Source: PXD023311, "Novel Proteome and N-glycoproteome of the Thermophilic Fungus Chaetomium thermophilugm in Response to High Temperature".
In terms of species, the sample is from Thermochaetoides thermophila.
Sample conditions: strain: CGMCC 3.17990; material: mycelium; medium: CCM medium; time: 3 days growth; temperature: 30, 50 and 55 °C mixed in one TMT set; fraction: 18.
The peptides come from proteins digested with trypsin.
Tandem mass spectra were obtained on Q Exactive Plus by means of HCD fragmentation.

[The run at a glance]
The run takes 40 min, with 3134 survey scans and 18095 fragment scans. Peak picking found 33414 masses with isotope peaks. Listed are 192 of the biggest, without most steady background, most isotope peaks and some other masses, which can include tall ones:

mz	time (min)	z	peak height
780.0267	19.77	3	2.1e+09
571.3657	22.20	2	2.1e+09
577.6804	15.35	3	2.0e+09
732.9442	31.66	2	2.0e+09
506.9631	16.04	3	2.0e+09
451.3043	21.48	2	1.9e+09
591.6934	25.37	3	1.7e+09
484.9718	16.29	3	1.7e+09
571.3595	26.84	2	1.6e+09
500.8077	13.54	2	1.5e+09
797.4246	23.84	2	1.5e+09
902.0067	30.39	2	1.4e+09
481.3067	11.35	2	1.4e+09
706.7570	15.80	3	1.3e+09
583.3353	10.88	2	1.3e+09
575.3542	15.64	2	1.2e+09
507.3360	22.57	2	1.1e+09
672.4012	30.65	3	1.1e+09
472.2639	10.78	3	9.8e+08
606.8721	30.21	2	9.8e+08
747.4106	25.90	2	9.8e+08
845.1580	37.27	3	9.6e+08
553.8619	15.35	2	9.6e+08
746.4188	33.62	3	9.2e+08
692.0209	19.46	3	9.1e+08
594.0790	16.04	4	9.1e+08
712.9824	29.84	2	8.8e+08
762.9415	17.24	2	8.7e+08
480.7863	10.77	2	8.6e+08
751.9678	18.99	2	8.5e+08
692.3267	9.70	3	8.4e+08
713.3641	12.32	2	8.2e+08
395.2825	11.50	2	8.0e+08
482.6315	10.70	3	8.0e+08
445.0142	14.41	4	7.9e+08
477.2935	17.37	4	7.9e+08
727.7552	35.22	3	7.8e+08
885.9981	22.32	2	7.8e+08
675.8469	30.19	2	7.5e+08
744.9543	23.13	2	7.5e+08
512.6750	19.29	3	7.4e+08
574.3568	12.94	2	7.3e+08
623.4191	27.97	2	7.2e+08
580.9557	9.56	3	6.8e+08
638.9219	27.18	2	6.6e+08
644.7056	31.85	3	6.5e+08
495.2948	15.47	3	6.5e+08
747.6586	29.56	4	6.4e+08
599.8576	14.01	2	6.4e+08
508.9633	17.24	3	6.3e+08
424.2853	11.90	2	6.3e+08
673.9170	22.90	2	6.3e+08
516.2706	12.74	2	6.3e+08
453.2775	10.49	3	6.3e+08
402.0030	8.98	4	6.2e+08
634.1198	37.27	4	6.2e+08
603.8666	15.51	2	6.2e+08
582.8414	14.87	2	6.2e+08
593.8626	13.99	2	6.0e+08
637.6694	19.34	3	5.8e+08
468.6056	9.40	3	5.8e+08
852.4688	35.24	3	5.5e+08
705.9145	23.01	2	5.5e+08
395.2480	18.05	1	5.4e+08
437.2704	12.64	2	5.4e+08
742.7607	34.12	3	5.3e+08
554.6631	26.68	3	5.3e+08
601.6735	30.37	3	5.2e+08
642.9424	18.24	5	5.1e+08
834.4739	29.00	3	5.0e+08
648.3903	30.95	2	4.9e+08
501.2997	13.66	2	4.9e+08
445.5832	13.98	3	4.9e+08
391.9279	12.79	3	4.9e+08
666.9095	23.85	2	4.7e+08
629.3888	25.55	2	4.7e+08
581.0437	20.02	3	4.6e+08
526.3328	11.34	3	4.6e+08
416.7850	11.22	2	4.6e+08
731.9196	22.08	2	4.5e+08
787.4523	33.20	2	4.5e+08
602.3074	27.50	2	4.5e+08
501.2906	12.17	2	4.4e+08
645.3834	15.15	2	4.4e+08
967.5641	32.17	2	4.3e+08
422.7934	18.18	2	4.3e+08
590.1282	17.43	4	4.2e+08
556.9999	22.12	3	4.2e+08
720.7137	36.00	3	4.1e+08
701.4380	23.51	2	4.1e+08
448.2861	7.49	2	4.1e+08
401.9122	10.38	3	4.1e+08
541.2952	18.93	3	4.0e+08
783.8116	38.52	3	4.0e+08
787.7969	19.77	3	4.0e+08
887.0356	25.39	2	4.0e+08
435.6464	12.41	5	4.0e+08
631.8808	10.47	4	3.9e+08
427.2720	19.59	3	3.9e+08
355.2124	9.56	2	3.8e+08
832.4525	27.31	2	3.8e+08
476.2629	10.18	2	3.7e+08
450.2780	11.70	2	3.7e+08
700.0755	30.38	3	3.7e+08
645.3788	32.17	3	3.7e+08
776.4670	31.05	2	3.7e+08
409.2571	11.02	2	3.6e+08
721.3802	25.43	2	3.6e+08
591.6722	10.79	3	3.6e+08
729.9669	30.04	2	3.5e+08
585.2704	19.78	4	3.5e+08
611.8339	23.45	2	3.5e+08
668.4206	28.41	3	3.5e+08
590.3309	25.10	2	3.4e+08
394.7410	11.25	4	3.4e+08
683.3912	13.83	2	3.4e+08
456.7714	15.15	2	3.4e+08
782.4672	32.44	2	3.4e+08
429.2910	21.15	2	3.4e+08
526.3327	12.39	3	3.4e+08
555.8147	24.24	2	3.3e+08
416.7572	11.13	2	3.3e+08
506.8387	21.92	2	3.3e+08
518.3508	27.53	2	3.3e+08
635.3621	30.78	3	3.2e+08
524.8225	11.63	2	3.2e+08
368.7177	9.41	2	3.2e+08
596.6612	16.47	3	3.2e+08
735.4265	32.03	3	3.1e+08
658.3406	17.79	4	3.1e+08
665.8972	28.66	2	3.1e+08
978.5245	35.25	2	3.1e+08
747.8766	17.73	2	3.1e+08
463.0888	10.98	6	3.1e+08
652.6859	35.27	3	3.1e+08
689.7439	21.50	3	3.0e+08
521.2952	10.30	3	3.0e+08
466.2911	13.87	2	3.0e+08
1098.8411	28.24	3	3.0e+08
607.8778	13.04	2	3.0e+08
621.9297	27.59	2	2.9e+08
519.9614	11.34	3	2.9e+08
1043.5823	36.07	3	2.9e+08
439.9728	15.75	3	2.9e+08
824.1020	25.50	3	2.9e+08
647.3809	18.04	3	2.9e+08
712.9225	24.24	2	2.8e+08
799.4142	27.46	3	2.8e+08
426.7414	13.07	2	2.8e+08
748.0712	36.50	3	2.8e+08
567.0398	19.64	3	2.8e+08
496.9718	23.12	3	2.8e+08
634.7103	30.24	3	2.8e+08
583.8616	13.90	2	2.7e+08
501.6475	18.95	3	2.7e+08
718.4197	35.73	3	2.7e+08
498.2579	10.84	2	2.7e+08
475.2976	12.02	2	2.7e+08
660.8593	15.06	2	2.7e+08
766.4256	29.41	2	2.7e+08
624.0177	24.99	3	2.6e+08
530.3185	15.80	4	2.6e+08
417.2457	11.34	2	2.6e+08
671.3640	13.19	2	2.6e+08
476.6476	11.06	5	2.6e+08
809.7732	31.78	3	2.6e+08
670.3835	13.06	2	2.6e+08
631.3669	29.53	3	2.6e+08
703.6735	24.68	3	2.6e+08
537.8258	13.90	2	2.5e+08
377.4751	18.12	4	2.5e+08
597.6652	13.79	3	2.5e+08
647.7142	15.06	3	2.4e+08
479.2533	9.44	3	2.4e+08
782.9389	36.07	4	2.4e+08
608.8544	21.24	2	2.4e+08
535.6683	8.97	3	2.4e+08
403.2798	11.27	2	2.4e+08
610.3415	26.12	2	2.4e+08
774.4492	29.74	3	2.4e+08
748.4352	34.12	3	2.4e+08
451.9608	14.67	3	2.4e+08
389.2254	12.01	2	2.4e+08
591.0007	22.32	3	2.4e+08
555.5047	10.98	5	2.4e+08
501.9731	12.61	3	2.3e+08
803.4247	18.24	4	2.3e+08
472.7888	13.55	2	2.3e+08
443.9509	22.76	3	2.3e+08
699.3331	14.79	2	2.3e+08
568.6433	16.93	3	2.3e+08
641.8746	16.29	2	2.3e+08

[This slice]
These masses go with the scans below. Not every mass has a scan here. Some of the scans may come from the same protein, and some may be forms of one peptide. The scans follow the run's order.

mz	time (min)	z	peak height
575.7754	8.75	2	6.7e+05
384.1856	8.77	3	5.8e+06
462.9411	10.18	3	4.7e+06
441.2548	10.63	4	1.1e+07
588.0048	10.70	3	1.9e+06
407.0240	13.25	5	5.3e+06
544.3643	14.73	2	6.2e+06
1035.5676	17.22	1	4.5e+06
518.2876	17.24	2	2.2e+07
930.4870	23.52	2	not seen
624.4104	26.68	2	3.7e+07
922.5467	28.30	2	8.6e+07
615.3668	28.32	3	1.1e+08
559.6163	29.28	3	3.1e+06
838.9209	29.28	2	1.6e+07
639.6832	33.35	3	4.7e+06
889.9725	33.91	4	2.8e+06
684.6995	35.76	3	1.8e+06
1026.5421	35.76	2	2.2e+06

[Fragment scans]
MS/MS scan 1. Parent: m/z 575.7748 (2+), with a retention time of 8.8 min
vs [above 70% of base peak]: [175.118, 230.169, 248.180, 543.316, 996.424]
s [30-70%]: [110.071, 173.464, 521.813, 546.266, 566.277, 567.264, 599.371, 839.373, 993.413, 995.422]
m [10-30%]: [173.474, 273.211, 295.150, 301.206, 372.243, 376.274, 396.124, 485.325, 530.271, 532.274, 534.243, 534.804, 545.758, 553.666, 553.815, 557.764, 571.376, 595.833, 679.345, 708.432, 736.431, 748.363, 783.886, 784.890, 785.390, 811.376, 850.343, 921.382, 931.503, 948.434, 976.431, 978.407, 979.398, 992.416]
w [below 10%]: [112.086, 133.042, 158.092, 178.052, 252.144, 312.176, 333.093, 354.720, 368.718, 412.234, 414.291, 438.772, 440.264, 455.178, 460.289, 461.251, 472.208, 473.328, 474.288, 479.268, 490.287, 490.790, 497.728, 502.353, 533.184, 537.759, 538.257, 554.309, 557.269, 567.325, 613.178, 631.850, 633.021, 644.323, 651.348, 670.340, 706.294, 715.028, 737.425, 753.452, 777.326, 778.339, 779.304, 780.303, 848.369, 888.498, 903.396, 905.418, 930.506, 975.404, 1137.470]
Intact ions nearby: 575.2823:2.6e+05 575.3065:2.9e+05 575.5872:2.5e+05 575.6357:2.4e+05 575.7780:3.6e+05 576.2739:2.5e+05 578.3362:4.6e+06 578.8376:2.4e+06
Putative IDs:
#1 [+229.1629]-AAC[+57.0215]FC[+57.0215]HR | very high, 99%
Peaks accounted for: 175.118 y1 +R, 312.176 y2 +H, 472.208 y3 +C[+57.0215], 779.304 y5 +C[+57.0215]F, 850.343 y6 +A, 301.206 b1 +[+229.1629]-A, 372.243 b2 +A, 532.274 b3 +C[+57.0215], 679.345 b4 +F, 839.373 b5 +C[+57.0215], 976.431 b6 +H, 158.092 y1-NH3, 295.150 y2-NH3, 455.178 y3-NH3, 273.211 a1, 651.348 a4, 811.376 a5, 948.434 a6, 567.264 precursor-NH3++, 110.071 imm H, 112.086 imm R-NH3, 133.042 imm C(cam), 230.169 intact tag

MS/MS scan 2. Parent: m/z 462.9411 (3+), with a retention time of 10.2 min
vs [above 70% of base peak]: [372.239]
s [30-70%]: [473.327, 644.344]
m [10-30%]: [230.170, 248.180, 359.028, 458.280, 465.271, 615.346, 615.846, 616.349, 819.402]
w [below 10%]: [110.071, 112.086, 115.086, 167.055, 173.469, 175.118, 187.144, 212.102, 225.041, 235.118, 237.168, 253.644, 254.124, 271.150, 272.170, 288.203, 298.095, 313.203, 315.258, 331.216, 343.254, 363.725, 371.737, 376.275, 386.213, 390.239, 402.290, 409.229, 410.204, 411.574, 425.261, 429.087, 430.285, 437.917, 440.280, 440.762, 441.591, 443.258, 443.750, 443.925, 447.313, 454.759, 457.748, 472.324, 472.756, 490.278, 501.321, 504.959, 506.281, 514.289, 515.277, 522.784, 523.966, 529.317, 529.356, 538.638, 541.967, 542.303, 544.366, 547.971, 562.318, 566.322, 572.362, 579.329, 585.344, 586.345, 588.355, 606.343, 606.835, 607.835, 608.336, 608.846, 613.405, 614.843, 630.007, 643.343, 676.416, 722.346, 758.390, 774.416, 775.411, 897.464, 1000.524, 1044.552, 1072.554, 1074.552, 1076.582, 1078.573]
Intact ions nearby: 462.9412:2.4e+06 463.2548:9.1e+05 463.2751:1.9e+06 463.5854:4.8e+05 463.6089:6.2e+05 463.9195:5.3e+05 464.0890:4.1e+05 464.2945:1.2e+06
Putative IDs:
#1 [+229.1629]-LDADNRPK[+229.1629] | very high, 99%
Peaks accounted for: 376.275 y1 +K[+229.1629], 473.327 y2 +P, 237.168 y2++, 372.239 y4++ +NR, 465.271 y6++ +AD, 1044.552 y7 +D, 522.784 y7++, 343.254 b1 +[+229.1629]-L, 458.280 b2 +D, 529.317 b3 +A, 644.344 b4 +D, 758.390 b5 +N, 457.748 b6++ +R, 363.725 y4-NH3++, 897.464 b6-NH3, 315.258 a1, 430.285 a2, 501.321 a3, 616.349 a4, 271.150 int(NR), 112.086 imm R-NH3, 230.170 intact tag

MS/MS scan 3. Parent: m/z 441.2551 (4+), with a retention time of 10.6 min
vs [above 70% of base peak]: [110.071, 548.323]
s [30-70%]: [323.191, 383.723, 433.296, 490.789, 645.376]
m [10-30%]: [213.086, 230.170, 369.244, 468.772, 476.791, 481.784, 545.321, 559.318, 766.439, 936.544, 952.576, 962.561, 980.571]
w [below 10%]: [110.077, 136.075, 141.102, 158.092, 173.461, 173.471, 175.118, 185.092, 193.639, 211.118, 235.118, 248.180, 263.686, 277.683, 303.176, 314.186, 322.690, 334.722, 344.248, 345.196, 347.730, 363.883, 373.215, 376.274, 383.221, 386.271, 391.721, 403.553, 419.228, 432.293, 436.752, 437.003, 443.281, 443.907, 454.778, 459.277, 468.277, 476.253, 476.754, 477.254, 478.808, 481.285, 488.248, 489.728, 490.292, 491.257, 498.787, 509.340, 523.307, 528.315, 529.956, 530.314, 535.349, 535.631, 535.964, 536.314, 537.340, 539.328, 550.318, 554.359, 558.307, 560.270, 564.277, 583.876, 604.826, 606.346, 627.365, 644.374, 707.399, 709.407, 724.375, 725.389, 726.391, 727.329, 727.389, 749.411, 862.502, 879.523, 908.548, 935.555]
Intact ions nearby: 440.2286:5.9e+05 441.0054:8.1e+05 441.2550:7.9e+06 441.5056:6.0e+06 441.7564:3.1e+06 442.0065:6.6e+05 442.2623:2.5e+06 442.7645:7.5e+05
Putative IDs:
#1 [+229.1629]-RPAPDLTHPDGK[+229.1629] | very high, 99%
Peaks accounted for: 376.274 y1 +K[+229.1629], 433.296 y2 +G, 548.323 y3 +D, 645.376 y4 +P, 323.191 y4++, 391.721 y5++ +H, 498.787 y7++ +LT, 604.826 y9++ +PD, 403.553 y9+++, 386.271 b1 +[+229.1629]-R, 193.639 b1++, 554.359 b3 +PA, 277.683 b3++, 766.439 b5 +PD, 383.723 b5++, 879.523 b6 +L, 980.571 b7 +T, 490.789 b7++, 559.318 b8++ +H, 373.215 b8+++, 443.907 b10+++ +PD, 530.314 y3-H2O, 627.365 y4-H2O, 314.186 y4-H2O++, 749.411 b5-NH3, 862.502 b6-NH3, 962.561 b7-H2O, 481.784 b7-H2O++, 550.318 b8-H2O++, 952.576 a7, 436.752 precursor-H2O++++, 185.092 int(PD-CO), 213.086 int(PD), 235.118 int(HP), 564.277 int(PDLTH), 110.071 imm H, 230.170 intact tag, 437.003 precursor-H2O++++ M+1

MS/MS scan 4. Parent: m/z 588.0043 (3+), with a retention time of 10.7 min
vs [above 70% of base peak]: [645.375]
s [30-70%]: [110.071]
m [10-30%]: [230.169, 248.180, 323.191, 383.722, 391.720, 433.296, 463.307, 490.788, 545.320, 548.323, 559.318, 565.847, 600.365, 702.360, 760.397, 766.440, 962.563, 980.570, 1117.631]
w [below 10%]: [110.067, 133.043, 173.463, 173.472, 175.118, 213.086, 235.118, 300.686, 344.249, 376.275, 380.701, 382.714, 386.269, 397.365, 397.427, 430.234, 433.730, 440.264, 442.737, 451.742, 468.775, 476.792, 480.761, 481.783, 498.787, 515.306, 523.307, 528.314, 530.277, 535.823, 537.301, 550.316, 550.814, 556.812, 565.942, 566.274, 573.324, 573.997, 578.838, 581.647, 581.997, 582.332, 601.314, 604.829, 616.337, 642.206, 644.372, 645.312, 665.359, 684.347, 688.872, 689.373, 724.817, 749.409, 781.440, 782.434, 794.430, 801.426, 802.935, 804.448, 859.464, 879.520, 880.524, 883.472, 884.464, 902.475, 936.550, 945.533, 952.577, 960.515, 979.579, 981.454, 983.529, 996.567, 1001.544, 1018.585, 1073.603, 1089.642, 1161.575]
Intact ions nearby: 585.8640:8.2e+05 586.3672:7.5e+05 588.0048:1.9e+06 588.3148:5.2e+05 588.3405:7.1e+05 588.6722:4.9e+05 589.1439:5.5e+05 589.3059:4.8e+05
Same neutral mass as scan 3, in a different charge state and at about the same time. Shared peaks include scan 3's y1, y2, y3, y4, y4++, y5++, y7++ and y9++.
Putative IDs:
#1 [+229.1629]-RPAPDLTHPDGK[+229.1629] | very high, 99%
Peaks accounted for: 376.275 y1 +K[+229.1629], 433.296 y2 +G, 548.323 y3 +D, 645.375 y4 +P, 323.191 y4++, 782.434 y5 +H, 391.720 y5++, 996.567 y7 +LT, 498.787 y7++, 604.829 y9++ +PD, 688.872 y11++ +PA, 386.269 b1 +[+229.1629]-R, 766.440 b5, 383.722 b5++, 879.520 b6 +L, 440.264 b6++, 980.570 b7 +T, 490.788 b7++, 1117.631 b8 +H, 559.318 b8++, 665.359 b10++ +PD, 382.714 y5-H2O++, 433.730 y6-NH3++, 749.409 b5-NH3, 962.563 b7-H2O, 481.783 b7-H2O++, 550.316 b8-H2O++, 952.577 a7, 581.997 precursor-H2O+++, 582.332 precursor-NH3+++, 213.086 int(PD), 235.118 int(HP), 110.071 imm H, 230.169 intact tag, 550.814 b8-H2O++ M+1, 689.373 y11++ M+1
Looks chimeric with: [+229.1629]-NADATVTVC[+57.0215]HSK[+229.1629], charge 3, m/z 587.65; its peaks: 463.307 y2, 530.277 b3, 600.365 y3, 601.314 b4, 702.360 b5, 760.397 y4, 801.426 b6, 859.464 y5, 902.475 b7, 960.515 y6, 1001.544 b8, 1161.575 b9

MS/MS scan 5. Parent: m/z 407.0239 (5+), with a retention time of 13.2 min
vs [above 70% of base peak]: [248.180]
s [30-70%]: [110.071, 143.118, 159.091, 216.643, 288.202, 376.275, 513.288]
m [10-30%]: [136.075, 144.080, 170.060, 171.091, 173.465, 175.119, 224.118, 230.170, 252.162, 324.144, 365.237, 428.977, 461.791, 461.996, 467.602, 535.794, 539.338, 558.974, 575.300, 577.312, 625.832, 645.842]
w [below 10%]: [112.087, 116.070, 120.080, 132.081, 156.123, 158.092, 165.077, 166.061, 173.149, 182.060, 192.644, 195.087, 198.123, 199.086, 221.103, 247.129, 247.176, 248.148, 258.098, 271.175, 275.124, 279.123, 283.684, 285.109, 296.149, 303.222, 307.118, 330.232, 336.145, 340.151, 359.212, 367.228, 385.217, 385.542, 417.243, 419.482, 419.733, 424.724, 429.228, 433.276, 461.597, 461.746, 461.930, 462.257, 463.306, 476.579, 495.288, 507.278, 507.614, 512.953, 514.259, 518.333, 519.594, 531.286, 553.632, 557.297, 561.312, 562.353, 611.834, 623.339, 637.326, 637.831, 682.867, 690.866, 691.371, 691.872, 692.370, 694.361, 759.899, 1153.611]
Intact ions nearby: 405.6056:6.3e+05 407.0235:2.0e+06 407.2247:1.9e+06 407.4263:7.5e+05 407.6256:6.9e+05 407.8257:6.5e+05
Putative IDs: no peptide assigned

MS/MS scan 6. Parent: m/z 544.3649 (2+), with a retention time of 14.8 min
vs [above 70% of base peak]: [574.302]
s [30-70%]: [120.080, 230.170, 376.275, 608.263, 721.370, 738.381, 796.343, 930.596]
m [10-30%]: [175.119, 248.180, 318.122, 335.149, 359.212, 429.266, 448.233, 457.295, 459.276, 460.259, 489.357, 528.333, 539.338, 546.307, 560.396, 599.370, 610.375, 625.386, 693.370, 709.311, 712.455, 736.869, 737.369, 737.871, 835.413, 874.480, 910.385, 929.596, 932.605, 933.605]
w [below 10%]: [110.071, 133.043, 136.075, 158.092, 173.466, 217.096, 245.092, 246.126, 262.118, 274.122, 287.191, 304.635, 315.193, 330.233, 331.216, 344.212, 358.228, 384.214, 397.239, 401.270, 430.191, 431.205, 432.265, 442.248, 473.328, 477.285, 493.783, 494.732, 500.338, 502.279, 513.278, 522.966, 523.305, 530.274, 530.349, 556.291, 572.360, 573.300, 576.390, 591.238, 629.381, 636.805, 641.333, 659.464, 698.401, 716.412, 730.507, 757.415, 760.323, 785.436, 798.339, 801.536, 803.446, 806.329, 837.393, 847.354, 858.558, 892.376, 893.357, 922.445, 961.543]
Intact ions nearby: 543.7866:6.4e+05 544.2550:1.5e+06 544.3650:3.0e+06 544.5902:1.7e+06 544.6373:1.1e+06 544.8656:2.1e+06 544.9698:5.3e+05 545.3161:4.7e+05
Putative IDs:
#1 [+229.1629]-GAAVAIK[+229.1629] | high, 90%
Peaks accounted for: 376.275 y1 +K[+229.1629], 489.357 y2 +I, 560.396 y3 +A, 659.464 y4 +V, 330.233 y4++, 730.507 y5 +A, 801.536 y6 +A, 401.270 y6++, 287.191 b1 +[+229.1629]-G, 358.228 b2 +A, 429.266 b3 +A, 528.333 b4 +V, 599.370 b5 +A, 712.455 b6 +I, 500.338 a4, 230.170 intact tag
Looks chimeric with: [+229.1629]-ETNFNSTC[+57.0215]IC[+57.0215]R, charge 3, m/z 544.25; its peaks: 175.119 y1, 335.149 y2, 448.233 y3, 460.259 b2, 574.302 b3, 608.263 y4, 709.311 y5, 721.370 b4, 796.343 y6, 835.413 b5, 910.385 y7, 922.445 b6

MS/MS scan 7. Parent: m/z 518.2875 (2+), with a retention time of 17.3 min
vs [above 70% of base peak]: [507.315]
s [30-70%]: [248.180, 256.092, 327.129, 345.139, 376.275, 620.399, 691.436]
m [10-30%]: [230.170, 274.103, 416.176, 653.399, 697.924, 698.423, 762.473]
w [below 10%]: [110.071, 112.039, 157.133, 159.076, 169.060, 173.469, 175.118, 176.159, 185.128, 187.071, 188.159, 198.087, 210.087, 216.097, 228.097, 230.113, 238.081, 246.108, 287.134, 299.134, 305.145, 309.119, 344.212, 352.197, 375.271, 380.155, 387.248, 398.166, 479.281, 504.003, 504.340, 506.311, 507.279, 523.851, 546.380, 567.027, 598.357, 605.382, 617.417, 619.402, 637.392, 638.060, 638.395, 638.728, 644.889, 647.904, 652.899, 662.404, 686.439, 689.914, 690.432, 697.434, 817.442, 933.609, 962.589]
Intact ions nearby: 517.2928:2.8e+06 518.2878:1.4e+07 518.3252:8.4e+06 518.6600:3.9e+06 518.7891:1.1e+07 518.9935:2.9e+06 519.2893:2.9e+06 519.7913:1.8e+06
Putative IDs:
#1 [+42.0106]-SGSAAIMK[+229.1629] | very high, 99%
Peaks accounted for: 376.275 y1 +K[+229.1629], 507.315 y2 +M, 620.399 y3 +I, 691.436 y4 +A, 762.473 y5 +A, 187.071 b2 +[+42.0106]-SG, 274.103 b3 +S, 345.139 b4 +A, 416.176 b5 +A, 169.060 b2-H2O, 256.092 b3-H2O, 327.129 b4-H2O, 398.166 b5-H2O, 159.076 a2, 246.108 a3, 157.133 int(AI-CO), 185.128 int(AI), 198.087 int(GSA-H2O), 216.097 int(GSA), 230.113 int(SAA), 287.134 int(GSAA), 230.170 intact tag

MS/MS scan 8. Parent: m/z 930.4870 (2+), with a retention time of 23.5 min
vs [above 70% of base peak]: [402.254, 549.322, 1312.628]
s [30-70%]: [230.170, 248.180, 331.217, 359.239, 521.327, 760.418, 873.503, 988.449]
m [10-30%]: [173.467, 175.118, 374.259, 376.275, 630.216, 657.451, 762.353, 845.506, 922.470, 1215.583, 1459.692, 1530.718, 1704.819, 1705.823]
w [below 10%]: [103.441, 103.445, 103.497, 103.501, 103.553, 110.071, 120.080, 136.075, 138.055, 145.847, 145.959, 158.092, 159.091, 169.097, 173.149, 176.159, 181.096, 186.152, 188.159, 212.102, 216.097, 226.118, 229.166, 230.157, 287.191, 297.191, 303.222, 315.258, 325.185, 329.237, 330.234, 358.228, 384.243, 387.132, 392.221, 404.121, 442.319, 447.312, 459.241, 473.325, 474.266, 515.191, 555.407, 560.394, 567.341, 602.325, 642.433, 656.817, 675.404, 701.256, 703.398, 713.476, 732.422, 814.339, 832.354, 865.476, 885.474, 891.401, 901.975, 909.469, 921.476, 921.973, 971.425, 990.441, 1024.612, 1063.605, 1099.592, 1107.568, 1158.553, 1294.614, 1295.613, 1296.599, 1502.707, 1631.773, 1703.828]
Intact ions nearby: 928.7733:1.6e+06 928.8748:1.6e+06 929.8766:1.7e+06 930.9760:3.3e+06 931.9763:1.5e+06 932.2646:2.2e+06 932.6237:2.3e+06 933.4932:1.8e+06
Putative IDs: none found

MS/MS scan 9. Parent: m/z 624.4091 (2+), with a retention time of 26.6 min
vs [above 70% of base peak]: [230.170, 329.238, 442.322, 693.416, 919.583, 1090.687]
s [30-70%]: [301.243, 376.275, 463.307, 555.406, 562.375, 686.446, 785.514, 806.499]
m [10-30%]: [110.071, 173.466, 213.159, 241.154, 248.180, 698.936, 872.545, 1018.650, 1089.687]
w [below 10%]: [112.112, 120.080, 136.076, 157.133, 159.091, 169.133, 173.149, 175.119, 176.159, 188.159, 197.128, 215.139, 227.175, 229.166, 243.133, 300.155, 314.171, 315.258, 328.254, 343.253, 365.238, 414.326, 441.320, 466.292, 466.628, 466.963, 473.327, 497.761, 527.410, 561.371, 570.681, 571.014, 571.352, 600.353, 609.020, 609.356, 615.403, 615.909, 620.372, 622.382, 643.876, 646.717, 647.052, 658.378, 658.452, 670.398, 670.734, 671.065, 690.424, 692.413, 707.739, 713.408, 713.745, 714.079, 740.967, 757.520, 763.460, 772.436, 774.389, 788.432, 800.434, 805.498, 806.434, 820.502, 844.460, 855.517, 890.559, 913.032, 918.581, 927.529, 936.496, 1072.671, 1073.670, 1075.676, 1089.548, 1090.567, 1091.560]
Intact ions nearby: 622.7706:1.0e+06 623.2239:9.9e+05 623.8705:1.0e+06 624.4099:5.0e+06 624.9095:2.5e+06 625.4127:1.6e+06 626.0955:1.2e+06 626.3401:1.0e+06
Putative IDs:
#1 [+229.1629]-VLIMVSK[+229.1629] | very high, 99%
Peaks accounted for: 376.275 y1 +K[+229.1629], 463.307 y2 +S, 562.375 y3 +V, 693.416 y4 +M, 806.499 y5 +I, 919.583 y6 +L, 329.238 b1 +[+229.1629]-V, 442.322 b2 +L, 555.406 b3 +I, 686.446 b4 +M, 785.514 b5 +V, 872.545 b6 +S, 301.243 a1, 414.326 a2, 527.410 a3, 658.452 a4, 757.520 a5, 615.403 precursor-H2O++, 227.175 int(LI), 230.170 intact tag, 615.909 precursor-H2O++ M+1

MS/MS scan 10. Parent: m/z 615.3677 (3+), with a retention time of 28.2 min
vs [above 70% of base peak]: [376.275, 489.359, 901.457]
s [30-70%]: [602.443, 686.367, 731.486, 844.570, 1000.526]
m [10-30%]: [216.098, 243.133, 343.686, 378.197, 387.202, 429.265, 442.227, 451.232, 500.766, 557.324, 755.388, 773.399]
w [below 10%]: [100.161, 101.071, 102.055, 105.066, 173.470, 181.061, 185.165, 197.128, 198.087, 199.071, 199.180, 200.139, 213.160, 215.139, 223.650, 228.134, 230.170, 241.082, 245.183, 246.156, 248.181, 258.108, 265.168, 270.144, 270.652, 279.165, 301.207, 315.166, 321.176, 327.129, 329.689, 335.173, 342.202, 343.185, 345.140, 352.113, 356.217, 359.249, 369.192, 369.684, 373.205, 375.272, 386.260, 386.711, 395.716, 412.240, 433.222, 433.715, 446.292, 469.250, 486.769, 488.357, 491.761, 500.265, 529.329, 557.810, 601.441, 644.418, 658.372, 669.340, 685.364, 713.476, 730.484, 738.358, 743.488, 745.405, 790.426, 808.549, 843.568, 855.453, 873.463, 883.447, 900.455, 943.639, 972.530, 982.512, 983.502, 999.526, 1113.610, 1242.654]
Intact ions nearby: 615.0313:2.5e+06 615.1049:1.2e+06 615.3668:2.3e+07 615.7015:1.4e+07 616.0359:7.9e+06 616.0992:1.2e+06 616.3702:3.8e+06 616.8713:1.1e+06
Putative IDs:
#1 [+229.1629]-AQQESQVLELIK[+229.1629] | very high, 99%
Peaks accounted for: 376.275 y1 +K[+229.1629], 489.359 y2 +I, 245.183 y2++, 602.443 y3 +L, 731.486 y4 +E, 844.570 y5 +L, 943.639 y6 +V, 301.207 b1 +[+229.1629]-A, 429.265 b2 +Q, 557.324 b3 +Q, 686.367 b4 +E, 773.399 b5 +S, 901.457 b6 +Q, 1000.526 b7 +V, 1113.610 b8 +L, 1242.654 b9 +E, 359.249 y1-NH3, 713.476 y4-H2O, 412.240 b2-NH3, 669.340 b4-NH3, 755.388 b5-H2O, 883.447 b6-H2O, 982.512 b7-H2O, 983.502 b7-NH3, 529.329 a3, 658.372 a4, 745.405 a5, 873.463 a6, 972.530 a7, 185.165 int(VL-CO), 198.087 int(SQ-H2O), 200.139 int(QV-CO), 213.160 int(VL), 215.139 int(LE-CO), 216.098 int(SQ), 228.134 int(QV), 243.133 int(LE), 258.108 int(QE), 315.166 int(SQV), 327.129 int(QES-H2O), 342.202 int(VLE), 345.140 int(QES), 356.217 int(LEL), 101.071 imm Q, 102.055 imm E, 230.170 intact tag

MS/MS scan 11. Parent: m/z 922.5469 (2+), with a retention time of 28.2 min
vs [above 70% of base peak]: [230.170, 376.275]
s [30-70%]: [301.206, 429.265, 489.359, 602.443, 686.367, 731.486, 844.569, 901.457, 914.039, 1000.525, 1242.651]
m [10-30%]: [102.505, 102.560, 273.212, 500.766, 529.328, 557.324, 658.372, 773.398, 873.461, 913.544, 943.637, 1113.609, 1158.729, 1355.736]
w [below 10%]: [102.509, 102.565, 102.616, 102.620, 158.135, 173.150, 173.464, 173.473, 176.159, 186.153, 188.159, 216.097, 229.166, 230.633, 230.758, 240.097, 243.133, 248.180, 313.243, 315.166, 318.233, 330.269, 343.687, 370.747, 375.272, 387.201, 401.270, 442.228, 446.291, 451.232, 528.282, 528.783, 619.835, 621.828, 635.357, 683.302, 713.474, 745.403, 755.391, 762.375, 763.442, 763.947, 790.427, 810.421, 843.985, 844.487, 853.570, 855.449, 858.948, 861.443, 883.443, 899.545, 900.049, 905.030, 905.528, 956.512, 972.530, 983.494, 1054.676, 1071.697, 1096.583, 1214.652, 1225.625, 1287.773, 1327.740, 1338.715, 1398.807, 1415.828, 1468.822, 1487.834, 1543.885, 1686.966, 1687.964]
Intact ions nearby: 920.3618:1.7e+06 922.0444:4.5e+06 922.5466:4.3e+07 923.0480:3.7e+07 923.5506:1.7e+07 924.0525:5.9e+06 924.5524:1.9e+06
Same neutral mass as scan 10, in a different charge state and at about the same time. The peaks in common include that scan's b8, b9, y1, y2, y3, y4, y5 and y6.
Putative IDs:
#1 [+229.1629]-AQQESQVLELIK[+229.1629] | very high, 99%
Peaks accounted for: 376.275 y1 +K[+229.1629], 489.359 y2 +I, 602.443 y3 +L, 731.486 y4 +E, 844.569 y5 +L, 943.637 y6 +V, 1071.697 y7 +Q, 1158.729 y8 +S, 1287.773 y9 +E, 1415.828 y10 +Q, 1543.885 y11 +Q, 301.206 b1 +[+229.1629]-A, 429.265 b2 +Q, 557.324 b3 +Q, 686.367 b4 +E, 773.398 b5 +S, 901.457 b6 +Q, 1000.525 b7 +V, 1113.609 b8 +L, 1242.651 b9 +E, 1355.736 b10 +L, 1468.822 b11 +I, 713.474 y4-H2O, 1054.676 y7-NH3, 1398.807 y10-NH3, 763.442 y11-H2O++, 755.391 b5-H2O, 883.443 b6-H2O, 983.494 b7-NH3, 1096.583 b8-NH3, 1225.625 b9-NH3, 1338.715 b10-NH3, 273.212 a1, 401.270 a2, 529.328 a3, 658.372 a4, 745.403 a5, 873.461 a6, 972.530 a7, 1214.652 a9, 1327.740 a10, 913.544 precursor-H2O++, 914.039 precursor-NH3++, 216.097 int(SQ), 243.133 int(LE), 315.166 int(SQV), 230.170 intact tag, 763.947 y11-H2O++ M+1

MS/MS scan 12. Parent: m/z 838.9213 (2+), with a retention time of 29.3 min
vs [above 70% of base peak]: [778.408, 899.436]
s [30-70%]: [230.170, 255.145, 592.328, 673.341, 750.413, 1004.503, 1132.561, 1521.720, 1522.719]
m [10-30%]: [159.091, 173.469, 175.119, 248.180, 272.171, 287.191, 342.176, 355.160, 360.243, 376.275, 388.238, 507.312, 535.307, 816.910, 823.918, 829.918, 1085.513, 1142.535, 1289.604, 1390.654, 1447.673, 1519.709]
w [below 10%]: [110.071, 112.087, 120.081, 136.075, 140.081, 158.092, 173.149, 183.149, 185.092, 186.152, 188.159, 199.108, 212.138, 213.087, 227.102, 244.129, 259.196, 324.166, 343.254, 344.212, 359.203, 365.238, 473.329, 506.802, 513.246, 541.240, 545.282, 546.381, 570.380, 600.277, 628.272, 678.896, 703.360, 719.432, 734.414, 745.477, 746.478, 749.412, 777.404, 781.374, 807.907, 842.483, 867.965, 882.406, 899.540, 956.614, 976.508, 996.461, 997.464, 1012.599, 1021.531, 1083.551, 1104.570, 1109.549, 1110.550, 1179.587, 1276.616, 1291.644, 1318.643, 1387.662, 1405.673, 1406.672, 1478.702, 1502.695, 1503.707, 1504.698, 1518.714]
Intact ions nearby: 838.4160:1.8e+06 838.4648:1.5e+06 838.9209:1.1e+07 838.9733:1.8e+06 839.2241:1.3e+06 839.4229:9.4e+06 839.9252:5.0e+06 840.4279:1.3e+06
Putative IDs:
#1 [+229.1629]-GTFGWPEQWSPR | very high, 99%
Peaks accounted for: 175.119 y1 +R, 272.171 y2 +P, 359.203 y3 +S, 545.282 y4 +W, 673.341 y5 +Q, 899.436 y7 +PE, 1085.513 y8 +W, 1142.535 y9 +G, 1289.604 y10 +F, 1390.654 y11 +T, 287.191 b1 +[+229.1629]-G, 388.238 b2 +T, 535.307 b3 +F, 592.328 b4 +G, 778.408 b5 +W, 1004.503 b7 +PE, 1132.561 b8 +Q, 1318.643 b9 +W, 1405.673 b10 +S, 158.092 y1-NH3, 255.145 y2-NH3, 342.176 y3-NH3, 882.406 y7-NH3, 1387.662 b10-H2O, 259.196 a1, 360.243 a2, 507.312 a3, 750.413 a5, 976.508 a7, 1104.570 a8, 829.918 precursor-H2O++, 185.092 int(SP), 199.108 int(PE-CO), 227.102 int(PE), 355.160 int(PEQ), 541.240 int(WPEQ), 628.272 int(PEQWS), 112.087 imm R-NH3, 120.081 imm F, 159.091 imm W, 230.170 intact tag, 1406.672 b10 M+1

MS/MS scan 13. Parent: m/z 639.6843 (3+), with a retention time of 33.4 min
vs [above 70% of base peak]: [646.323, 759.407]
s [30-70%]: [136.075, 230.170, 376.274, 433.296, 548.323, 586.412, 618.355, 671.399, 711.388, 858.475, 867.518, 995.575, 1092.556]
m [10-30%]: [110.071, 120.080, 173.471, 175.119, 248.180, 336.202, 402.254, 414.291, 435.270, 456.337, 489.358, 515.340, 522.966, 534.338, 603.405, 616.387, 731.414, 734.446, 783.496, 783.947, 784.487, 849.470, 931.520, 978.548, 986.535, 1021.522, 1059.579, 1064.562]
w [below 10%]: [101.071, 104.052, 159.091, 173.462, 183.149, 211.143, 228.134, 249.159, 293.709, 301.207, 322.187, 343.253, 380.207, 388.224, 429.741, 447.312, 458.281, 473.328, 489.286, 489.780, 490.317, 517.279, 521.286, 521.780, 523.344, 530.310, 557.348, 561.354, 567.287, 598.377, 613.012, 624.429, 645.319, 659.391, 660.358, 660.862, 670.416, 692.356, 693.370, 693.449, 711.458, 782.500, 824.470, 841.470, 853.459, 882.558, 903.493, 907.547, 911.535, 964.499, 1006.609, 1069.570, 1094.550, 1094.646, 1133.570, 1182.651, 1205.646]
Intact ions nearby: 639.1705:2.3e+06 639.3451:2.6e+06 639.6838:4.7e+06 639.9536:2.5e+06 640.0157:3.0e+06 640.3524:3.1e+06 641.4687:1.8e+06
Putative IDs:
#1 [+229.1629]-EASEIVQM[+15.9949]LHVLFR | high, 95%
Peaks accounted for: 175.119 y1 +R, 322.187 y2 +F, 435.270 y3 +L, 534.338 y4 +V, 671.399 y5 +H, 336.202 y5++, 784.487 y6 +L, 931.520 y7 +M[+15.9949], 1059.579 y8 +Q, 517.279 b3 +[+229.1629]-EAS, 646.323 b4 +E, 759.407 b5 +I, 858.475 b6 +V, 986.535 b7 +Q, 1133.570 b8 +M[+15.9949], 692.356 b10++ +LH, 867.518 y7-CH4SO, 995.575 y8-CH4SO, 521.780 y8-NH3++, 1094.646 y9-CH4SO, 1069.570 b8-CH4SO, 1182.651 b9-CH4SO, 402.254 a2, 489.286 a3, 731.414 a5, 618.355 precursor-CH4SO+++, 101.071 imm Q, 104.052 imm M, 110.071 imm H, 120.080 imm F, 230.170 intact tag

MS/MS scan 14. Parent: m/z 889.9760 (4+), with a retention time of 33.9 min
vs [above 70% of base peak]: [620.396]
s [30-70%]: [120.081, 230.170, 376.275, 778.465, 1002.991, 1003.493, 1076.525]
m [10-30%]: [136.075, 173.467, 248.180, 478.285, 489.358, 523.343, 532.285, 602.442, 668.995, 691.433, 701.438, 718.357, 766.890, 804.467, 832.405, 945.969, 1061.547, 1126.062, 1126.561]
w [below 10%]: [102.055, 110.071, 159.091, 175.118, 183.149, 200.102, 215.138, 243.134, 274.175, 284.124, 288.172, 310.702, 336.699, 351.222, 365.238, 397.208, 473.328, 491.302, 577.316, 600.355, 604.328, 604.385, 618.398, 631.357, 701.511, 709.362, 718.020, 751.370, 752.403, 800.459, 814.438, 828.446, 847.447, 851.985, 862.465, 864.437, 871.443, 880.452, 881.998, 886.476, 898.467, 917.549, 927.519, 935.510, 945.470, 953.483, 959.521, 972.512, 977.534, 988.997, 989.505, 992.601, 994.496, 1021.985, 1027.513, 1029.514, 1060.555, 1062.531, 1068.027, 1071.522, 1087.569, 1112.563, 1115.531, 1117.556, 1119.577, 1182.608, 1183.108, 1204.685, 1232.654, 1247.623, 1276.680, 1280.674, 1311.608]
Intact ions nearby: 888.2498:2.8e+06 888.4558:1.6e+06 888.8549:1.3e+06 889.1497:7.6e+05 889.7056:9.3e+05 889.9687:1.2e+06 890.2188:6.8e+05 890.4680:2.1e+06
Putative IDs:
#1 [+229.1629]-FTPPPPNATQHDMINNFVLEATISAPFK[+229.1629] with an M+1 precursor | very high, 99%
Peaks accounted for: 376.275 y1 +K[+229.1629], 523.343 y2 +F, 620.396 y3 +P, 310.702 y3++, 691.433 y4 +A, 778.465 y5 +S, 992.601 y7 +TI, 1060.555 y27+++, 478.285 b2 +[+229.1629]-FT, 1280.674 b10, 766.890 b12++ +HD, 832.405 b13++ +M, 945.969 b15++ +IN, 1002.991 b16++ +N, 1076.525 b17++ +F, 1126.062 b18++ +V, 1182.608 b19++ +L, 1061.547 y17-NH3++, 1117.556 b18-NH3++, 215.138 int(TI), 243.134 int(LE), 102.055 imm E, 110.071 imm H, 120.081 imm F, 230.170 intact tag, 1003.493 b16++ M+1, 1126.561 b18++ M+1, 1183.108 b19++ M+1

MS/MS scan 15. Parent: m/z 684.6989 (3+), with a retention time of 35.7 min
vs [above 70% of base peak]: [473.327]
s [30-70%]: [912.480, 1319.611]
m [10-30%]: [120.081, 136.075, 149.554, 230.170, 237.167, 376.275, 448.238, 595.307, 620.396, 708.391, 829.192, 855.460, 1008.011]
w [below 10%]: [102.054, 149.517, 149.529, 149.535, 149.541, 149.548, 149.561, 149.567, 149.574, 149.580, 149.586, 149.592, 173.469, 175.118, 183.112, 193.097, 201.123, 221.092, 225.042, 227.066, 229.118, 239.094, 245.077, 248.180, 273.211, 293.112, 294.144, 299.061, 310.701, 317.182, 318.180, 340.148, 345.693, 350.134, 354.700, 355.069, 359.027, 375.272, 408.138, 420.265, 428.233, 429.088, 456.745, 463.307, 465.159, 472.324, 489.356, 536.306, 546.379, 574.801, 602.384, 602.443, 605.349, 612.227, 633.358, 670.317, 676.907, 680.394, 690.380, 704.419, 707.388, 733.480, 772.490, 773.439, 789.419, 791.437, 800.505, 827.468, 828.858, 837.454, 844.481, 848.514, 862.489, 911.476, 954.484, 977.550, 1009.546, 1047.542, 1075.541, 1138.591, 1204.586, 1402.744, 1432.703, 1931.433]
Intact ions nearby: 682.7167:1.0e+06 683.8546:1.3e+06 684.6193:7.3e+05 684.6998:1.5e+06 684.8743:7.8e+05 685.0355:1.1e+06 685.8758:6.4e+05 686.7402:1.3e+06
Putative IDs:
#1 [+229.1629]-W[+31.9898]FLFGYEDLFPK[+229.1629] | high, 90%
Peaks accounted for: 376.275 y1 +K[+229.1629], 473.327 y2 +P, 237.167 y2++, 620.396 y3 +F, 310.701 y3++, 733.480 y4 +L, 848.514 y5 +D, 977.550 y6 +E, 448.238 b1 +[+229.1629]-W[+31.9898], 595.307 b2 +F, 708.391 b3 +L, 855.460 b4 +F, 912.480 b5 +G, 1075.541 b6 +Y, 1204.586 b7 +E, 1319.611 b8 +D, 1432.703 b9 +L, 602.384 y3-H2O, 690.380 b3-H2O, 837.454 b4-H2O, 680.394 a3, 827.468 a4, 1047.542 a6, 193.097 int(GY-CO), 201.123 int(DL-CO), 221.092 int(GY), 227.066 int(ED-H2O), 229.118 int(DL), 245.077 int(ED), 293.112 int(YE), 318.180 int(LFG), 350.134 int(GYE), 408.138 int(YED), 465.159 int(GYED), 102.054 imm E, 120.081 imm F, 136.075 imm Y, 230.170 intact tag

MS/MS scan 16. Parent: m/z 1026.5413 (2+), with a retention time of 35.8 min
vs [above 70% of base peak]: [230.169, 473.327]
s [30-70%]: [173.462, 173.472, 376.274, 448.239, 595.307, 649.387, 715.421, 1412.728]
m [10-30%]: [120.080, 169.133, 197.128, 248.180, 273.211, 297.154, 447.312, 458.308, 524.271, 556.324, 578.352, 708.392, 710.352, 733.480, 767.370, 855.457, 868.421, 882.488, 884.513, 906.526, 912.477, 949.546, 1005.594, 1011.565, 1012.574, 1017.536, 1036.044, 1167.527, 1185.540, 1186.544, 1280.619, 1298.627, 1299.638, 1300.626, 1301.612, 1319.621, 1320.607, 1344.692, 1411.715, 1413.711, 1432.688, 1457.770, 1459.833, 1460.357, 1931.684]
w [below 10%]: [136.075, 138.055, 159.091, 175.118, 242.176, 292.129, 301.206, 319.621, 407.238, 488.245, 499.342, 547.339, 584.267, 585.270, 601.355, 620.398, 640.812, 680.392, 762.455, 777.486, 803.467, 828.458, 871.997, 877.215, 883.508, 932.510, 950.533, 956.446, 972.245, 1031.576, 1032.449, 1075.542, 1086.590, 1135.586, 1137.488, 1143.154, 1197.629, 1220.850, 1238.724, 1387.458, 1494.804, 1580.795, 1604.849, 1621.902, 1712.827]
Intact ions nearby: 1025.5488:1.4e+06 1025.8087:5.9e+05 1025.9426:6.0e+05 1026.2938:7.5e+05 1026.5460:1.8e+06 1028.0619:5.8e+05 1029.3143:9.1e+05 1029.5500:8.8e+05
The same neutral mass as scan 15, at another charge and at about the same time. Shared peaks include scan 15's b5, b6, b8, b9, y1, y2, y3 and y4.
Putative IDs:
#1 [+229.1629]-W[+31.9898]FLFGYEDLFPK[+229.1629] | high, 90%
Peaks accounted for: 376.274 y1 +K[+229.1629], 473.327 y2 +P, 620.398 y3 +F, 733.480 y4 +L, 1197.629 y8, 1344.692 y9 +F, 1457.770 y10 +L, 1604.849 y11 +F, 448.239 b1 +[+229.1629]-W[+31.9898], 595.307 b2 +F, 708.392 b3 +L, 855.457 b4 +F, 912.477 b5 +G, 1075.542 b6 +Y, 1319.621 b8 +ED, 1432.688 b9 +L, 1301.612 b8-H2O, 680.392 a3, 1017.536 precursor-H2O++, 120.080 imm F, 136.075 imm Y, 159.091 imm W, 230.169 intact tag

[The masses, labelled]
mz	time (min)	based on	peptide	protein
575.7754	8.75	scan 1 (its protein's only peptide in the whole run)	[+229.1629]-AAC[+57.0215]FC[+57.0215]HR	General transcription and DNA repair factor IIH subunit TFB4 (G0RXV8) (rests on one peptide)
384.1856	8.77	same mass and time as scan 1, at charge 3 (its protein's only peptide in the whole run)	[+229.1629]-AAC[+57.0215]FC[+57.0215]HR	General transcription and DNA repair factor IIH subunit TFB4 (G0RXV8) (rests on one peptide)
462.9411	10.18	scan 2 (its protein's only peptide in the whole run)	[+229.1629]-LDADNRPK[+229.1629]	Putative oxysterol-binding protein (G0S1U9) (rests on one peptide)
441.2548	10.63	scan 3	[+229.1629]-RPAPDLTHPDGK[+229.1629]	Chitin synthase-like protein (G0SB61)
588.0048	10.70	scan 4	[+229.1629]-RPAPDLTHPDGK[+229.1629]	Chitin synthase-like protein (G0SB61)
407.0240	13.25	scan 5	unknown	-
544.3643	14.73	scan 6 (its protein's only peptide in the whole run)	[+229.1629]-GAAVAIK[+229.1629]	non-specific serine/threonine protein kinase (G0RYN4) (rests on one peptide)
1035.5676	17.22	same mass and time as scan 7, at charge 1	[+42.0106]-SGSAAIMK[+229.1629]	CBF5
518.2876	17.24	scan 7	[+42.0106]-SGSAAIMK[+229.1629]	CBF5
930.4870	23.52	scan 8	unknown	-
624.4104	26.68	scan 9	[+229.1629]-VLIMVSK[+229.1629]	Formyltetrahydrofolate deformylase-like protein (G0S0M1)
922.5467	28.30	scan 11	[+229.1629]-AQQESQVLELIK[+229.1629]	Formyltetrahydrofolate deformylase-like protein (G0S0M1)
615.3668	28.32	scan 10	[+229.1629]-AQQESQVLELIK[+229.1629]	Formyltetrahydrofolate deformylase-like protein (G0S0M1)
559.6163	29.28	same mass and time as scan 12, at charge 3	[+229.1629]-GTFGWPEQWSPR	Nitronate monooxygenase domain-containing protein (G0SI66)
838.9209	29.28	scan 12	[+229.1629]-GTFGWPEQWSPR	Nitronate monooxygenase domain-containing protein (G0SI66)
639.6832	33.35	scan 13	[+229.1629]-EASEIVQM[+15.9949]LHVLFR	Nitronate monooxygenase domain-containing protein (G0SI66)
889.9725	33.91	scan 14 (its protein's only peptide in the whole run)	[+229.1629]-FTPPPPNATQHDMINNFVLEATISAPFK[+229.1629] with an M+1 precursor	Protein HIR (G0SA37) (rests on one peptide)
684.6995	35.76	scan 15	[+229.1629]-W[+31.9898]FLFGYEDLFPK[+229.1629]	Chitin synthase-like protein (G0SB61)
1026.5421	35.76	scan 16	[+229.1629]-W[+31.9898]FLFGYEDLFPK[+229.1629]	Chitin synthase-like protein (G0SB61)

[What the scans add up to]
- Scans 3, 4, 15 and 16: 2 peptides of Chitin synthase-like protein (CTHT_0049020, G0SB61, Chaetomium thermophilum). These scans cover residues 384-395 and 797-808 of its 834 residues.
- Scans 9, 10 and 11: 2 peptides of Formyltetrahydrofolate deformylase-like protein (CTHT_0010500, G0S0M1, Chaetomium thermophilum). These scans cover residues 91-97 and 150-161 of its 285 residues.
- Scans 12 and 13: 2 peptides of Nitronate monooxygenase domain-containing protein (CTHT_0074680, G0SI66, Chaetomium thermophilum). These scans cover residues 268-279 and 346-359 of its 359 residues.